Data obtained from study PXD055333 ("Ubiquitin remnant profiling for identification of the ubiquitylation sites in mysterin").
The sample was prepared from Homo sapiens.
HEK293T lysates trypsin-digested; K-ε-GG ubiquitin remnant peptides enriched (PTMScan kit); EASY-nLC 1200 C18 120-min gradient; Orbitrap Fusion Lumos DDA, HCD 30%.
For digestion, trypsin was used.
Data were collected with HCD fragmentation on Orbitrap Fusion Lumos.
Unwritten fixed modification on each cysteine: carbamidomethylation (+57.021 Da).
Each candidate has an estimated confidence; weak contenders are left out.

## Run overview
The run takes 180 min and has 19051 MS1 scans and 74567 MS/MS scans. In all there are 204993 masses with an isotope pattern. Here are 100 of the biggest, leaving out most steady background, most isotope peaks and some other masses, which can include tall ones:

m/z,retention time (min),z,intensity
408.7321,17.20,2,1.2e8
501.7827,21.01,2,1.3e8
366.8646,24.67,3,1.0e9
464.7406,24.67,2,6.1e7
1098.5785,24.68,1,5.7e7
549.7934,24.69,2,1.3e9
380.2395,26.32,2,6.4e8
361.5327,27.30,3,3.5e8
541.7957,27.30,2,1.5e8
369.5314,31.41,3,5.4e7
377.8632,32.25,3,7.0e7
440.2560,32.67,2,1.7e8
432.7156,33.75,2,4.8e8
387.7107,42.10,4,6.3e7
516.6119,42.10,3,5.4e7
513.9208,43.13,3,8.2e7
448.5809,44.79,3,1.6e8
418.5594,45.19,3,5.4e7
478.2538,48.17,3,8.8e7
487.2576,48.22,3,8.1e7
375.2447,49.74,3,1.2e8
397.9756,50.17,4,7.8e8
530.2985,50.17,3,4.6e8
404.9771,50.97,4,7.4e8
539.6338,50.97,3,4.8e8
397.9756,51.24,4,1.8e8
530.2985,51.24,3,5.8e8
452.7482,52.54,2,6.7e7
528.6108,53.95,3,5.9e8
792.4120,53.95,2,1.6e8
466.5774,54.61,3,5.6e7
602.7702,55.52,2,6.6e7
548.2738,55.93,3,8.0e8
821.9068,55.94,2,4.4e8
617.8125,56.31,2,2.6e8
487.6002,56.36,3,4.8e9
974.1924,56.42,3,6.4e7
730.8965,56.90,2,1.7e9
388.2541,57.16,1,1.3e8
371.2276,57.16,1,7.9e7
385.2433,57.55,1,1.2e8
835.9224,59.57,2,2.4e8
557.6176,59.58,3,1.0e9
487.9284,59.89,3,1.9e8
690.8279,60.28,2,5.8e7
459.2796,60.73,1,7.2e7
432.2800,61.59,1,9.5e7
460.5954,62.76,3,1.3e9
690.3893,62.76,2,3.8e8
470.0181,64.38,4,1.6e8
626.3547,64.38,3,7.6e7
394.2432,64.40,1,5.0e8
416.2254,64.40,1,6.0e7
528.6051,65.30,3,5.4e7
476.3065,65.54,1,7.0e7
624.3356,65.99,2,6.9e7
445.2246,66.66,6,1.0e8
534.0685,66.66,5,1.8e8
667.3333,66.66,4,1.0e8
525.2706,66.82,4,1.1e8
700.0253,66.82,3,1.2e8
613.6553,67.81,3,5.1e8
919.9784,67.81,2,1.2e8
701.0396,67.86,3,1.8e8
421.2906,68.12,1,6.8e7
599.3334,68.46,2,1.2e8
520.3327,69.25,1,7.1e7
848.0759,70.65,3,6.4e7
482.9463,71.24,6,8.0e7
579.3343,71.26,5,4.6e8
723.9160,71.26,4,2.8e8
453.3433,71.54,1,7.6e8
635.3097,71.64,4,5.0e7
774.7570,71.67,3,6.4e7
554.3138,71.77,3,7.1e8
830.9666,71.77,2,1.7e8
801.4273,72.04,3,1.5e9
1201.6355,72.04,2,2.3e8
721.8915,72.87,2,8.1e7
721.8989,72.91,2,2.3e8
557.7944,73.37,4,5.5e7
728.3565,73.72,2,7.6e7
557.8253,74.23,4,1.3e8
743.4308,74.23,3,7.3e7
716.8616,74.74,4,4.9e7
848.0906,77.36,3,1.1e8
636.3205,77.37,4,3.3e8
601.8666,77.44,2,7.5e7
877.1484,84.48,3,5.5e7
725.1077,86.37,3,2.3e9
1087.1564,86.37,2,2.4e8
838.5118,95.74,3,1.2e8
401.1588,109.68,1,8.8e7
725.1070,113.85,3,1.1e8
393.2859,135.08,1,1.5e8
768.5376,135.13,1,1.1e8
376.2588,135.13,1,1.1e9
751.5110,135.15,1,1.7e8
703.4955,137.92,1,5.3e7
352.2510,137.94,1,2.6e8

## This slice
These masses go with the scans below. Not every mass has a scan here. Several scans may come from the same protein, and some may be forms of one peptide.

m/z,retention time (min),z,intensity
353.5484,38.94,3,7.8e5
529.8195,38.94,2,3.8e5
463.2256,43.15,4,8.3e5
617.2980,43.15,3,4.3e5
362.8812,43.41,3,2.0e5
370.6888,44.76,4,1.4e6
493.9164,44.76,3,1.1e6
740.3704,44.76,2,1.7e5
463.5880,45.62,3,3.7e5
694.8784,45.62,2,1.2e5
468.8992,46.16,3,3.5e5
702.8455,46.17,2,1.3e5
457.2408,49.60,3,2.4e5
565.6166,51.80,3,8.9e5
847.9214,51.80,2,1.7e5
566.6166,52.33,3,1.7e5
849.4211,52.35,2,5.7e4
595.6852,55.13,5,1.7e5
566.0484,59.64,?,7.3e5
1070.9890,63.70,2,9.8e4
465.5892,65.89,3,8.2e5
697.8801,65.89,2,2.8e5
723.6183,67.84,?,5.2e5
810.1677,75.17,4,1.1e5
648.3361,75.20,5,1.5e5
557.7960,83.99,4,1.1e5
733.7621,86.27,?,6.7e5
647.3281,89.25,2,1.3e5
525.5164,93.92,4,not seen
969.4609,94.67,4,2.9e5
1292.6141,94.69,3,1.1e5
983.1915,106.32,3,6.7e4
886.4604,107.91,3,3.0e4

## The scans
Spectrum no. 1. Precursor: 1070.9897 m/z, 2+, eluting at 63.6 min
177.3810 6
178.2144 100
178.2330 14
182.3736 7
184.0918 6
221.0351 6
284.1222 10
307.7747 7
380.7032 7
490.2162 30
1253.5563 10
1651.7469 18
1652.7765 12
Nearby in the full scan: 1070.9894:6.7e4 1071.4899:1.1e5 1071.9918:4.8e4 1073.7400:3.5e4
Call: LSK(+114.04)ECVGPPDPDLEPGETS (confidence 60%)
Ion assignments: 490.2162 = y(5) | 1253.5563 = y(12) | 1651.7469 = b(14) | 284.1222 = int EPG

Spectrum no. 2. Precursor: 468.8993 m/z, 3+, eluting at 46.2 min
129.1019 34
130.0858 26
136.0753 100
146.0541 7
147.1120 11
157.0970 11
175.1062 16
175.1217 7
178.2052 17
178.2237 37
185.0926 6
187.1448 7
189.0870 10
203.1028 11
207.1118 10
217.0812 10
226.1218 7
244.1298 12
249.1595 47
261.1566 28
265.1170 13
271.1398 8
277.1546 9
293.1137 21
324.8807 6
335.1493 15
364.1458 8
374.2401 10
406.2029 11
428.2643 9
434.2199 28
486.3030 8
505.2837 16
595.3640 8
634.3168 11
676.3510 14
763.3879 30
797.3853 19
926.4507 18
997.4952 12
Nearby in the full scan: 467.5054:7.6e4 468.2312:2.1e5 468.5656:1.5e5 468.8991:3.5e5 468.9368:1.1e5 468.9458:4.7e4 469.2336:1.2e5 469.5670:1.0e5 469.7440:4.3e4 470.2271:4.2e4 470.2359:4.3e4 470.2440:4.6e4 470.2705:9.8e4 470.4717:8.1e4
Call: TTYK(+114.04)YEMINK (confidence 99%)
Ion assignments: 147.1120 = y(1) | 261.1566 = y(2) | 374.2401 = y(3) | 505.2837 = y(4) | 634.3168 = y(5) | 797.3853 = y(6) | 203.1028 = b(2) | 129.1019 = y(1)-H2O | 130.0858 = y(1)-NH3 | 244.1298 = y(2)-NH3 | 185.0926 = b(2)-H2O | 175.1062 = a(2) | 136.0753 = Imm-Y

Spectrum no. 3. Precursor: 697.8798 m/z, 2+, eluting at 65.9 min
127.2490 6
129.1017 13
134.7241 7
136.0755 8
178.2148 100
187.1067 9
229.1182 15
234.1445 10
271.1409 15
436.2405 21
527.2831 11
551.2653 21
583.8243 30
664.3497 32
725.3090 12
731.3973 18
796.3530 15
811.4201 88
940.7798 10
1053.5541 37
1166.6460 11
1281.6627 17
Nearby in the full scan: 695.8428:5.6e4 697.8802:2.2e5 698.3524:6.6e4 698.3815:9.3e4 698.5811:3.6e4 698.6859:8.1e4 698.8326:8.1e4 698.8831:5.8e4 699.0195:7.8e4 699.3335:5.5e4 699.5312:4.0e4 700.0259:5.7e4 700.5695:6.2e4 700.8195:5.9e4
Call: IDLK(+114.04)FIDTTSK (confidence 99%)
Ion assignments: 234.1445 = y(2) | 436.2405 = y(4) | 551.2653 = y(5) | 664.3497 = y(6) | 811.4201 = y(7) | 1053.5541 = y(8) | 527.2831 = y(8)(2+) | 1166.6460 = y(9) | 583.8243 = y(9)(2+) | 1281.6627 = y(10) | 229.1182 = b(2) | 129.1017 = y(1)-H2O

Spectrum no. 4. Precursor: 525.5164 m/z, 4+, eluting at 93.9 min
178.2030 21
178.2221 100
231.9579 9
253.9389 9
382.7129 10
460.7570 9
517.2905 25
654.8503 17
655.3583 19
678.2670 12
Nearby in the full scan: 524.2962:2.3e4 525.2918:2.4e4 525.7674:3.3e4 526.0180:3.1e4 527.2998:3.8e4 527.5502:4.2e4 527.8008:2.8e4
Call: CQFANGIFQLWFHFKR (confidence 90%)
Ion assignments: 460.7570 = y(6)(2+) | 517.2905 = y(7)(2+) | 654.8503 = y(9)(2+) | 678.2670 = b(6)

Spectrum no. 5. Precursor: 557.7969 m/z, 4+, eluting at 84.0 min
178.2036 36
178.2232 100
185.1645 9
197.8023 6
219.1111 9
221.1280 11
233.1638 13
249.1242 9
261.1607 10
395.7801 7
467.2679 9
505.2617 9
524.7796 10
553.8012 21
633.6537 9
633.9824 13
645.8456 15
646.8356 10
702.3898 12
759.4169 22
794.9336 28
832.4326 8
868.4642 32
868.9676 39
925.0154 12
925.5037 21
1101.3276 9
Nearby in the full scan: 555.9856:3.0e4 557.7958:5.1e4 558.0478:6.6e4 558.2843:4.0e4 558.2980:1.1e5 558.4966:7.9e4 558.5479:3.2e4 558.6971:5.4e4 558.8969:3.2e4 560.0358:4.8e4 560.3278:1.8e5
Call: MTFLFANLK(+114.04)DRDFLVQR (confidence 99%)
Ion assignments: 467.2679 = y(7)(2+) | 524.7796 = y(8)(2+) | 645.8456 = y(9)(2+) | 702.3898 = y(10)(2+) | 759.4169 = y(11)(2+) | 794.9336 = y(12)(2+) | 868.4642 = y(13)(2+) | 925.0154 = y(14)(2+) | 868.9676 = y(13)(2+) M+1

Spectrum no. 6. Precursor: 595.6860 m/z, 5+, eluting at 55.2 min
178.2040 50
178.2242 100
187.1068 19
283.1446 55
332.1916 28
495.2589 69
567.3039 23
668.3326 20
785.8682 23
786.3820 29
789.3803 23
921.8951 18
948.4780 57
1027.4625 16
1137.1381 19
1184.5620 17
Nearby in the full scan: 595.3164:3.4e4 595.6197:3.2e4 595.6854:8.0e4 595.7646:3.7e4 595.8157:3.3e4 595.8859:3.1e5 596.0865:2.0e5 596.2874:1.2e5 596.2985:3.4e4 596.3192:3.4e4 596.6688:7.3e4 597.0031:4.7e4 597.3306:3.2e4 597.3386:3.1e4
Call: FYGK(+114.04)NSSYVHGGLDSN(+0.98)GKPADAVYGQK (confidence 60%)
Ion assignments: 332.1916 = y(3) | 495.2589 = y(4) | 948.4780 = y(9) | 567.3039 = y(11)(2+) | 668.3326 = y(13)(2+) | 283.1446 = a(2)

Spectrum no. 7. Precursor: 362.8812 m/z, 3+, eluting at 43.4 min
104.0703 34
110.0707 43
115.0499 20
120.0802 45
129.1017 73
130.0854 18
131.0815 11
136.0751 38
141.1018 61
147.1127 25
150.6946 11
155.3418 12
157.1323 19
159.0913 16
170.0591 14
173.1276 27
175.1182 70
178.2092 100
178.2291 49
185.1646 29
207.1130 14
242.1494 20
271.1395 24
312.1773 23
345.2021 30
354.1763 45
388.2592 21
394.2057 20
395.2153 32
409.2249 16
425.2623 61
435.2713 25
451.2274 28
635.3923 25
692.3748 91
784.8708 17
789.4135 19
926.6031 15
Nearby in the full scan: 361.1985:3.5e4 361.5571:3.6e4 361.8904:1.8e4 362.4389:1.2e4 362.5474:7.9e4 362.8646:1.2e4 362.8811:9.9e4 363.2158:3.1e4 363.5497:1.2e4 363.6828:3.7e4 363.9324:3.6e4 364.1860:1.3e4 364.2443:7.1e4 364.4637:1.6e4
Call: not identified

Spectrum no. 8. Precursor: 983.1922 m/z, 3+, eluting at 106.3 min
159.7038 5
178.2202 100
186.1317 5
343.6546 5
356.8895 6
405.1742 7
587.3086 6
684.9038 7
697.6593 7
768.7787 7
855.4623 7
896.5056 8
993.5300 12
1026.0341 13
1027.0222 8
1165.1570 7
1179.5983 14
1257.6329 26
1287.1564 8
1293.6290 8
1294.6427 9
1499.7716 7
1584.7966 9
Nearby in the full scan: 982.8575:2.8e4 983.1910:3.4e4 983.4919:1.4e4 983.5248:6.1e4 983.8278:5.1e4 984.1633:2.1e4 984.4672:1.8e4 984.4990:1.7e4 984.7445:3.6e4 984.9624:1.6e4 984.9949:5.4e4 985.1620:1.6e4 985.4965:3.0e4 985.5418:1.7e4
Call: KFVFFNIPQIQYKNPWVQIMMFK at M+1 (confidence 60%)
Ion assignments: 1179.5983 = y(9) | 1293.6290 = y(10) | 1584.7966 = y(12) | 896.5056 = b(7) | 993.5300 = b(8) | 1026.0341 = b(16)(2+) | 1294.6427 = y(10) M+1

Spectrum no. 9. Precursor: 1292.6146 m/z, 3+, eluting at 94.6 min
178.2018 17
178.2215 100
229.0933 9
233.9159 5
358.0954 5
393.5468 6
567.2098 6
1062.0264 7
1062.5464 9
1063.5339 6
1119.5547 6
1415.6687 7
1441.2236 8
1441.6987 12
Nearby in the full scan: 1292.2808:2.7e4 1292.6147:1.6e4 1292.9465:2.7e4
Call: NNASTDYDLSDK(+114.04)SINPLGGFVHYGEVTNDFVMLK at M+1 (confidence 55%)
Ion assignments: 1415.6687 = y(12) | 1062.0264 = y(19)(2+) | 1441.2236 = y(25)(2+) | 229.0933 = b(2)

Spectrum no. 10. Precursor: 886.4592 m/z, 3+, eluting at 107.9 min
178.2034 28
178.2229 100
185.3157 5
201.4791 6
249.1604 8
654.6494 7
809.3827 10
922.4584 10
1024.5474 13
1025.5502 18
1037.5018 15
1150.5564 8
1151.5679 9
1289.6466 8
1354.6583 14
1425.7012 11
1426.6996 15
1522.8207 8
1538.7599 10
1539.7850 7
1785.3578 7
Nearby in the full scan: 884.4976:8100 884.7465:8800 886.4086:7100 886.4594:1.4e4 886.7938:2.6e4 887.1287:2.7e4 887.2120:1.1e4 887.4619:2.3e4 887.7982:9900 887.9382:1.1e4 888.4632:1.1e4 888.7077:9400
Call: LYTTMPVAK(+114.04)LAGFLDLTEQEFR (confidence 90%)
Ion assignments: 809.3827 = y(6) | 922.4584 = y(7) | 1037.5018 = y(8) | 1150.5564 = y(9) | 1354.6583 = y(11) | 1425.7012 = y(12) | 1538.7599 = y(13) | 1024.5474 = y(17)(2+) | 249.1604 = a(2) | 1151.5679 = y(9) M+1 | 1426.6996 = y(12) M+1

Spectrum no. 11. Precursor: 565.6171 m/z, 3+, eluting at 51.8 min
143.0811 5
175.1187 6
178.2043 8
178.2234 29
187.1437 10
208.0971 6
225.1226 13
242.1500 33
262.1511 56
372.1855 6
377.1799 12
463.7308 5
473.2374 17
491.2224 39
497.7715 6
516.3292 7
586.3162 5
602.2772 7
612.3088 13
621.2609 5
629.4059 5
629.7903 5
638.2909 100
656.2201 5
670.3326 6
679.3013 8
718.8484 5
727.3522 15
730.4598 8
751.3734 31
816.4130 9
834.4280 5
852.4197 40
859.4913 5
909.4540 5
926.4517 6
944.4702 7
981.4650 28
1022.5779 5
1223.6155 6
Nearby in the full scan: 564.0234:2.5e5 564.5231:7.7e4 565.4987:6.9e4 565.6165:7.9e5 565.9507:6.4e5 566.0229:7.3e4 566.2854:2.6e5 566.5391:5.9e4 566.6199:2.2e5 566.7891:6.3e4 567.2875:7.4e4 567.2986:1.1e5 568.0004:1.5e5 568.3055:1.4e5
Call: LQTEK(+114.04)ETLFNDSR (confidence 99%)
Ion assignments: 175.1187 = y(1) | 262.1511 = y(2) | 377.1799 = y(3) | 491.2224 = y(4) | 638.2909 = y(5) | 751.3734 = y(6) | 852.4197 = y(7) | 981.4650 = y(8) | 1223.6155 = y(9) | 612.3088 = y(9)(2+) | 727.3522 = y(11)(2+) | 242.1500 = b(2) | 944.4702 = b(7) | 621.2609 = y(5)-NH3 | 225.1226 = b(2)-NH3 | 926.4517 = b(7)-H2O | 463.7308 = b(7)-H2O(2+) | 372.1855 = int EK(+114.04) | 473.2374 = int TEK(+114.04) | 586.3162 = int K(+114.04)ETL | 602.2772 = int TEK(+114.04)E

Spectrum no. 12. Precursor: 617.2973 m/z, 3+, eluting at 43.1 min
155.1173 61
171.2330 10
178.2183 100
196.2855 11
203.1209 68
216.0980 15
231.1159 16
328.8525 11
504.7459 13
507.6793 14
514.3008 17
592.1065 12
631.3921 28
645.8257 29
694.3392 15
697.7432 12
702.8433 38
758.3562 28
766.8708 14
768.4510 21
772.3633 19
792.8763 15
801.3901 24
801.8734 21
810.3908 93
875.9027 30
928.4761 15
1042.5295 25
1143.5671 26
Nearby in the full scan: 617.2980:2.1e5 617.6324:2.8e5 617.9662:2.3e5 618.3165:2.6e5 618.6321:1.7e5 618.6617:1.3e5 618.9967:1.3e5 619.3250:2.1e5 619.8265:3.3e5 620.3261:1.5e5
Call: VMSQNFTNCHTK(+114.04)IR (confidence 99%)
Ion assignments: 631.3921 = y(4) | 768.4510 = y(5) | 928.4761 = y(6) | 1042.5295 = y(7) | 1143.5671 = y(8) | 645.8257 = y(9)(2+) | 702.8433 = y(10)(2+) | 766.8708 = y(11)(2+) | 810.3908 = y(12)(2+) | 875.9027 = y(13)(2+) | 231.1159 = b(2) | 694.3392 = y(10)-NH3(2+) | 758.3562 = y(11)-NH3(2+) | 801.3901 = y(12)-H2O(2+) | 801.8734 = y(12)-NH3(2+) | 203.1209 = a(2) | 216.0980 = int SQ

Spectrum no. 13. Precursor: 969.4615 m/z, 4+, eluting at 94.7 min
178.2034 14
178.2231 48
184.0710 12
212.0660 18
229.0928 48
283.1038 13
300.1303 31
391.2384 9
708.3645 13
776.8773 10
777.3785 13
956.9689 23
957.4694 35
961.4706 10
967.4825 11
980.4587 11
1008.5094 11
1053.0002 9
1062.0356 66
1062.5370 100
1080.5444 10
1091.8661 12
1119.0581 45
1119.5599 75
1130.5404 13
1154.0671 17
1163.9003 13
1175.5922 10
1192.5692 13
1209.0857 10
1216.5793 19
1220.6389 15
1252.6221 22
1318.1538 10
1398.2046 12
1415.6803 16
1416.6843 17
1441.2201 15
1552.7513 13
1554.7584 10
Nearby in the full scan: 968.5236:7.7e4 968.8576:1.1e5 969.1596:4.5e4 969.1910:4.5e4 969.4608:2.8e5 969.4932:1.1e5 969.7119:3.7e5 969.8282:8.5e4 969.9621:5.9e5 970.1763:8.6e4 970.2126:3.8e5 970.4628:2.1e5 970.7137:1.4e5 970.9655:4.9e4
Call: NNASTDYDLSDK(+114.04)SINPLGGFVHYGEVTNDFVMLK (confidence 90%)
Ion assignments: 391.2384 = y(3) | 967.4825 = y(8) | 1252.6221 = y(11) | 1415.6803 = y(12) | 1552.7513 = y(13) | 776.8773 = y(13)(2+) | 956.9689 = y(17)(2+) | 1062.0356 = y(19)(2+) | 708.3645 = y(19)(3+) | 1119.0581 = y(20)(2+) | 1175.5922 = y(21)(2+) | 1441.2201 = y(25)(2+) | 1192.5692 = y(31)(3+) | 229.0928 = b(2) | 300.1303 = b(3) | 212.0660 = b(2)-NH3 | 283.1038 = b(3)-NH3 | 777.3785 = y(13)(2+) M+1 | 957.4694 = y(17)(2+) M+1 | 1062.5370 = y(19)(2+) M+1 | 1119.5599 = y(20)(2+) M+1 | 1416.6843 = y(12) M+1

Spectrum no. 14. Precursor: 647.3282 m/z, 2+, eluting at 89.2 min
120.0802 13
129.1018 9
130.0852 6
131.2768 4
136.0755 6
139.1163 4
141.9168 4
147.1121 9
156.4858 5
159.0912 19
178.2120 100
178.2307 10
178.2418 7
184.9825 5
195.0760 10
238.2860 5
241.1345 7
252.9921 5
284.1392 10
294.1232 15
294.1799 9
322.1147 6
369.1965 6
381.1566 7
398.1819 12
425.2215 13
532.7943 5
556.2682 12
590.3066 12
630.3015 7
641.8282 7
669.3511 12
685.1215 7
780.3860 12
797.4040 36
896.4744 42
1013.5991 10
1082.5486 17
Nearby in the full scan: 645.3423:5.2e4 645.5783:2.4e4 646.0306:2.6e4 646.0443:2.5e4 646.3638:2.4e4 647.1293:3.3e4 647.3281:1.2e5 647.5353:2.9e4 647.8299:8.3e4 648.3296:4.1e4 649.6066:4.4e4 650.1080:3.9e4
Call: NPWVQIMMFK (confidence 99%)
Ion assignments: 147.1121 = y(1) | 294.1799 = y(2) | 425.2215 = y(3) | 556.2682 = y(4) | 669.3511 = y(5) | 797.4040 = y(6) | 896.4744 = y(7) | 1082.5486 = y(8) | 590.3066 = y(9)(2+) | 398.1819 = b(3) | 129.1018 = y(1)-H2O | 130.0852 = y(1)-NH3 | 780.3860 = y(6)-NH3 | 195.0760 = b(2)-NH3 | 381.1566 = b(3)-NH3 | 284.1392 = int PW | 120.0802 = Imm-F | 159.0912 = Imm-W

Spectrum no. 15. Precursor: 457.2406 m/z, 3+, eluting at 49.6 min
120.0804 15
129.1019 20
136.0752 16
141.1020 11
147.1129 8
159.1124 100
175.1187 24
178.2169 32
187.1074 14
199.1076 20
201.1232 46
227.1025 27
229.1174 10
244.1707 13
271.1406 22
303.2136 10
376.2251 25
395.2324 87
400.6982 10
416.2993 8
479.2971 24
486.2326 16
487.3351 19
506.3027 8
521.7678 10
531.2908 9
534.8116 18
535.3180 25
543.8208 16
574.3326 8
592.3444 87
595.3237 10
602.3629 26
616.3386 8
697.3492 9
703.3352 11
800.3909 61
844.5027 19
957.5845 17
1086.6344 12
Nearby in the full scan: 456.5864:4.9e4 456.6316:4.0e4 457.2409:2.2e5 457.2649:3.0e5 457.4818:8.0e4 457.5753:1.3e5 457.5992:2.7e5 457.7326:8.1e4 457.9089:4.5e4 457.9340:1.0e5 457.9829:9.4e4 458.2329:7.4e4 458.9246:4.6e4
Call: DLVK(+114.04)PGDENLR (confidence 99%)
Ion assignments: 175.1187 = y(1) | 531.2908 = y(4) | 703.3352 = y(6) | 800.3909 = y(7) | 400.6982 = y(7)(2+) | 521.7678 = y(8)(2+) | 229.1174 = b(2) | 201.1232 = a(2)

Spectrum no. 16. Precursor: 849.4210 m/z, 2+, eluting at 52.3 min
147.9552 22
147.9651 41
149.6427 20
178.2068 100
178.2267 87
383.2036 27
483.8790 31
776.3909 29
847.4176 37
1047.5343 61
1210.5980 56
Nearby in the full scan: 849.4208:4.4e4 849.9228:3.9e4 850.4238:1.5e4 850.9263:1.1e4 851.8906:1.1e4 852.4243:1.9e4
Call: STGK(+114.04)YSLATEEIER (confidence 90%)
Ion assignments: 776.3909 = y(6) | 847.4176 = y(7) | 1047.5343 = y(9) | 1210.5980 = y(10)

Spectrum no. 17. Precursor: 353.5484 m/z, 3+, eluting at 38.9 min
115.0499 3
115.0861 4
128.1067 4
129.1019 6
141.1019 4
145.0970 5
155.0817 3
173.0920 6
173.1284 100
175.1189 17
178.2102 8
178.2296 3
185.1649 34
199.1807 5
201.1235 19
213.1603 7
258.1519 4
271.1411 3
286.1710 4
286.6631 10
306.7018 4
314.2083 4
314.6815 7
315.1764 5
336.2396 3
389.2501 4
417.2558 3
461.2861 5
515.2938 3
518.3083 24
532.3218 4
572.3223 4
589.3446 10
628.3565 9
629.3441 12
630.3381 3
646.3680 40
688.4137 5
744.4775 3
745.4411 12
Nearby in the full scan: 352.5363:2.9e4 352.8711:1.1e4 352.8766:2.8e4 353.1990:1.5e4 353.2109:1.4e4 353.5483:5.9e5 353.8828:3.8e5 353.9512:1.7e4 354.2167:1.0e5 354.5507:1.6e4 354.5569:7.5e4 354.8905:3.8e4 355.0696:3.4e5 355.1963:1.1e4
Call: SLLVQTK(+114.04)R (confidence 99%)
Ion assignments: 175.1189 = y(1) | 417.2558 = y(2) | 518.3083 = y(3) | 646.3680 = y(4) | 745.4411 = y(5) | 201.1235 = b(2) | 314.2083 = b(3) | 628.3565 = y(4)-H2O | 629.3441 = y(4)-NH3 | 314.6815 = y(4)-H2O(2+) | 315.1764 = y(4)-NH3(2+) | 173.1284 = a(2) | 185.1649 = int LV-CO | 213.1603 = int LV

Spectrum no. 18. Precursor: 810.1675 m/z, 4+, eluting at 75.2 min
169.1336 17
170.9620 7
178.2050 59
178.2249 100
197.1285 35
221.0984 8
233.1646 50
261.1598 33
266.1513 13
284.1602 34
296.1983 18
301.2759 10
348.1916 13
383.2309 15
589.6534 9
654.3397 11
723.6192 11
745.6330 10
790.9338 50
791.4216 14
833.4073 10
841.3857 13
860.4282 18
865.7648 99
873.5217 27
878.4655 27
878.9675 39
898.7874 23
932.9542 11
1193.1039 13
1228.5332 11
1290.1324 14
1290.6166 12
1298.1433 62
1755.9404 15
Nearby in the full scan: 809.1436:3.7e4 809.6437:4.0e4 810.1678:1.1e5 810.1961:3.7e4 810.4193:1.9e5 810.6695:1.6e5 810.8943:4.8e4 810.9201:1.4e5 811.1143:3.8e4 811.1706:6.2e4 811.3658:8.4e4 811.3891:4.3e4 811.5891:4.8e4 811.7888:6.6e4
Call: FLSPVVPNYDNVHPNYHK(+114.04)EPFLQQLK (confidence 90%)
Ion assignments: 873.5217 = y(7) | 878.4655 = y(13)(2+) | 833.4073 = y(19)(3+) | 1298.1433 = y(20)(2+) | 865.7648 = y(20)(3+) | 898.7874 = y(21)(3+) | 261.1598 = b(2) | 348.1916 = b(3) | 233.1646 = a(2) | 266.1513 = int SPV-H2O | 284.1602 = int SPV | 296.1983 = int PVV | 383.2309 = int SPVV | 878.9675 = y(13)(2+) M+1

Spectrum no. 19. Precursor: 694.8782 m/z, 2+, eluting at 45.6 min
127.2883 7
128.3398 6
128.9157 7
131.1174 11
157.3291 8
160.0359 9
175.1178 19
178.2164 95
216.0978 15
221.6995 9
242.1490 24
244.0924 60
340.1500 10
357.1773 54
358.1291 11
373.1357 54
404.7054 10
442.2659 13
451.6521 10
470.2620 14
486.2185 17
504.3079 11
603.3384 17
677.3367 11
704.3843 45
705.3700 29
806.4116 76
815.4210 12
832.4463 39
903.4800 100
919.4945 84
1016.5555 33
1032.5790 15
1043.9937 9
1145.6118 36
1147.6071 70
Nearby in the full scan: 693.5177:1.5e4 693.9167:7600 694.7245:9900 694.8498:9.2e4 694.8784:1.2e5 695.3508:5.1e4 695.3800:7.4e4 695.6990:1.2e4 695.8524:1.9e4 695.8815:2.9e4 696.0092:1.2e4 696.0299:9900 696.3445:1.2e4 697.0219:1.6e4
Call: LQDILTNSK(+114.04)SR (confidence 99%)
Ion assignments: 175.1178 = y(1) | 705.3700 = y(5) | 806.4116 = y(6) | 919.4945 = y(7) | 1032.5790 = y(8) | 1147.6071 = y(9) | 242.1490 = b(2) | 357.1773 = b(3) | 470.2620 = b(4) | 340.1500 = b(3)-NH3 | 442.2659 = a(4)

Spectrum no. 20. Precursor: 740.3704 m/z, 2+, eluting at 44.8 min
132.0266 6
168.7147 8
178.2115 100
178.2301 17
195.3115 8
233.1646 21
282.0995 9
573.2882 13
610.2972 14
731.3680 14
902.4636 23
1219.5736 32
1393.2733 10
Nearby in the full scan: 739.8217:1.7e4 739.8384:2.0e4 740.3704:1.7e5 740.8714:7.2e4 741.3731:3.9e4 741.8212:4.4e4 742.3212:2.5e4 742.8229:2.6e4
Call: FIDTTSK(+114.04)FGHGR (confidence 90%)
Ion assignments: 573.2882 = y(5) | 902.4636 = y(7) | 1219.5736 = y(10) | 610.2972 = y(10)(2+) | 233.1646 = a(2) | 731.3680 = precursor-H2O(2+)

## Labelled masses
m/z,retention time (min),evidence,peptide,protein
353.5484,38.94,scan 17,SLLVQTK(+114.04)R,RPL3
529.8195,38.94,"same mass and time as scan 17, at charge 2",SLLVQTK(+114.04)R,RPL3
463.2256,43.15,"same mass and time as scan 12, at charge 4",VMSQNFTNCHTK(+114.04)IR,G3BP1
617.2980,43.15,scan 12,VMSQNFTNCHTK(+114.04)IR,G3BP1
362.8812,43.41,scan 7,not assigned,-
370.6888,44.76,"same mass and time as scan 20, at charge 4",FIDTTSK(+114.04)FGHGR,RPL3 (or a close relative)
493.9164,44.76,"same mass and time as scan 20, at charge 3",FIDTTSK(+114.04)FGHGR,RPL3 (or a close relative)
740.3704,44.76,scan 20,FIDTTSK(+114.04)FGHGR,RPL3 (or a close relative)
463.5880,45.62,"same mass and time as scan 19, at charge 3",LQDILTNSK(+114.04)SR,GRIPAP1
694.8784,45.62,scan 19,LQDILTNSK(+114.04)SR,GRIPAP1
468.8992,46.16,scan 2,TTYK(+114.04)YEMINK,EIF3L
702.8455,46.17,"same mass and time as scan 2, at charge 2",TTYK(+114.04)YEMINK,EIF3L
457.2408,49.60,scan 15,DLVK(+114.04)PGDENLR,GRIPAP1
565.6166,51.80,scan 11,LQTEK(+114.04)ETLFNDSR,GRIPAP1
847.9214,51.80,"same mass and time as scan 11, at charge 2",LQTEK(+114.04)ETLFNDSR,GRIPAP1
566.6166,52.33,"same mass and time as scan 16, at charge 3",STGK(+114.04)YSLATEEIER,TBC1D9B
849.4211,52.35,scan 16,STGK(+114.04)YSLATEEIER,TBC1D9B
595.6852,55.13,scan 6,FYGK(+114.04)NSSYVHGGLDSN(+0.98)GKPADAVYGQK (uncertain),"G3BP1, if the peptide is right"
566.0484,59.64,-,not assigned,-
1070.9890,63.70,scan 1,LSK(+114.04)ECVGPPDPDLEPGETS (uncertain),"GRIPAP1, if the peptide is right"
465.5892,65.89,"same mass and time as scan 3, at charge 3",IDLK(+114.04)FIDTTSK,RPL3
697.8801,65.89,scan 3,IDLK(+114.04)FIDTTSK,RPL3
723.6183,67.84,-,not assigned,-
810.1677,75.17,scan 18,FLSPVVPNYDNVHPNYHK(+114.04)EPFLQQLK,EIF3L
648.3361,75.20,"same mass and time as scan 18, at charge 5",FLSPVVPNYDNVHPNYHK(+114.04)EPFLQQLK,EIF3L
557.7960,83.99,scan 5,MTFLFANLK(+114.04)DRDFLVQR,TBC1D9B (or a close relative)
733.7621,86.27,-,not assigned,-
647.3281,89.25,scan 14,NPWVQIMMFK,MRPS25
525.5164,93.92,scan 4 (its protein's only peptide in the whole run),CQFANGIFQLWFHFKR,CACTIN (rests on one peptide)
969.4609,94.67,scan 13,NNASTDYDLSDK(+114.04)SINPLGGFVHYGEVTNDFVMLK,RPL3
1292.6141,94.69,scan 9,NNASTDYDLSDK(+114.04)SINPLGGFVHYGEVTNDFVMLK at M+1 (uncertain),"RPL3, if the peptide is right"
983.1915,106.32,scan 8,KFVFFNIPQIQYKNPWVQIMMFK at M+1 (uncertain),"MRPS25, if the peptide is right"
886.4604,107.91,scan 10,LYTTMPVAK(+114.04)LAGFLDLTEQEFR,EIF3L

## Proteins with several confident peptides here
- Scans 2, 10 and 18: 3 peptides of Eukaryotic translation initiation factor 3 subunit L (EIF3L, Q9Y262). These scans cover residues 353-362, 420-445 and 466-487 of its 564 residues.
- Scans 3, 13, 17 and 20: 4 peptides of Large ribosomal subunit protein uL3 (RPL3, P39023). These scans cover residues 301-334, 350-357 and 363-378 of its 403 residues. 1 of the peptides could also come from a close relative. Scan 9 may belong here too.
- Scans 5 and 16: 2 peptides of TBC1 domain family member 9B (TBC1D9B, Q66K14). These scans cover residues 373-389 and 542-555 of its 1250 residues. 1 of the peptides could also come from a close relative.
- Scans 11, 15 and 19: 3 peptides of GRIP1-associated protein 1 (GRIPAP1, Q4V328). These scans cover residues 245-257, 632-642 and 779-789 of its 841 residues. Scan 1 may belong here too.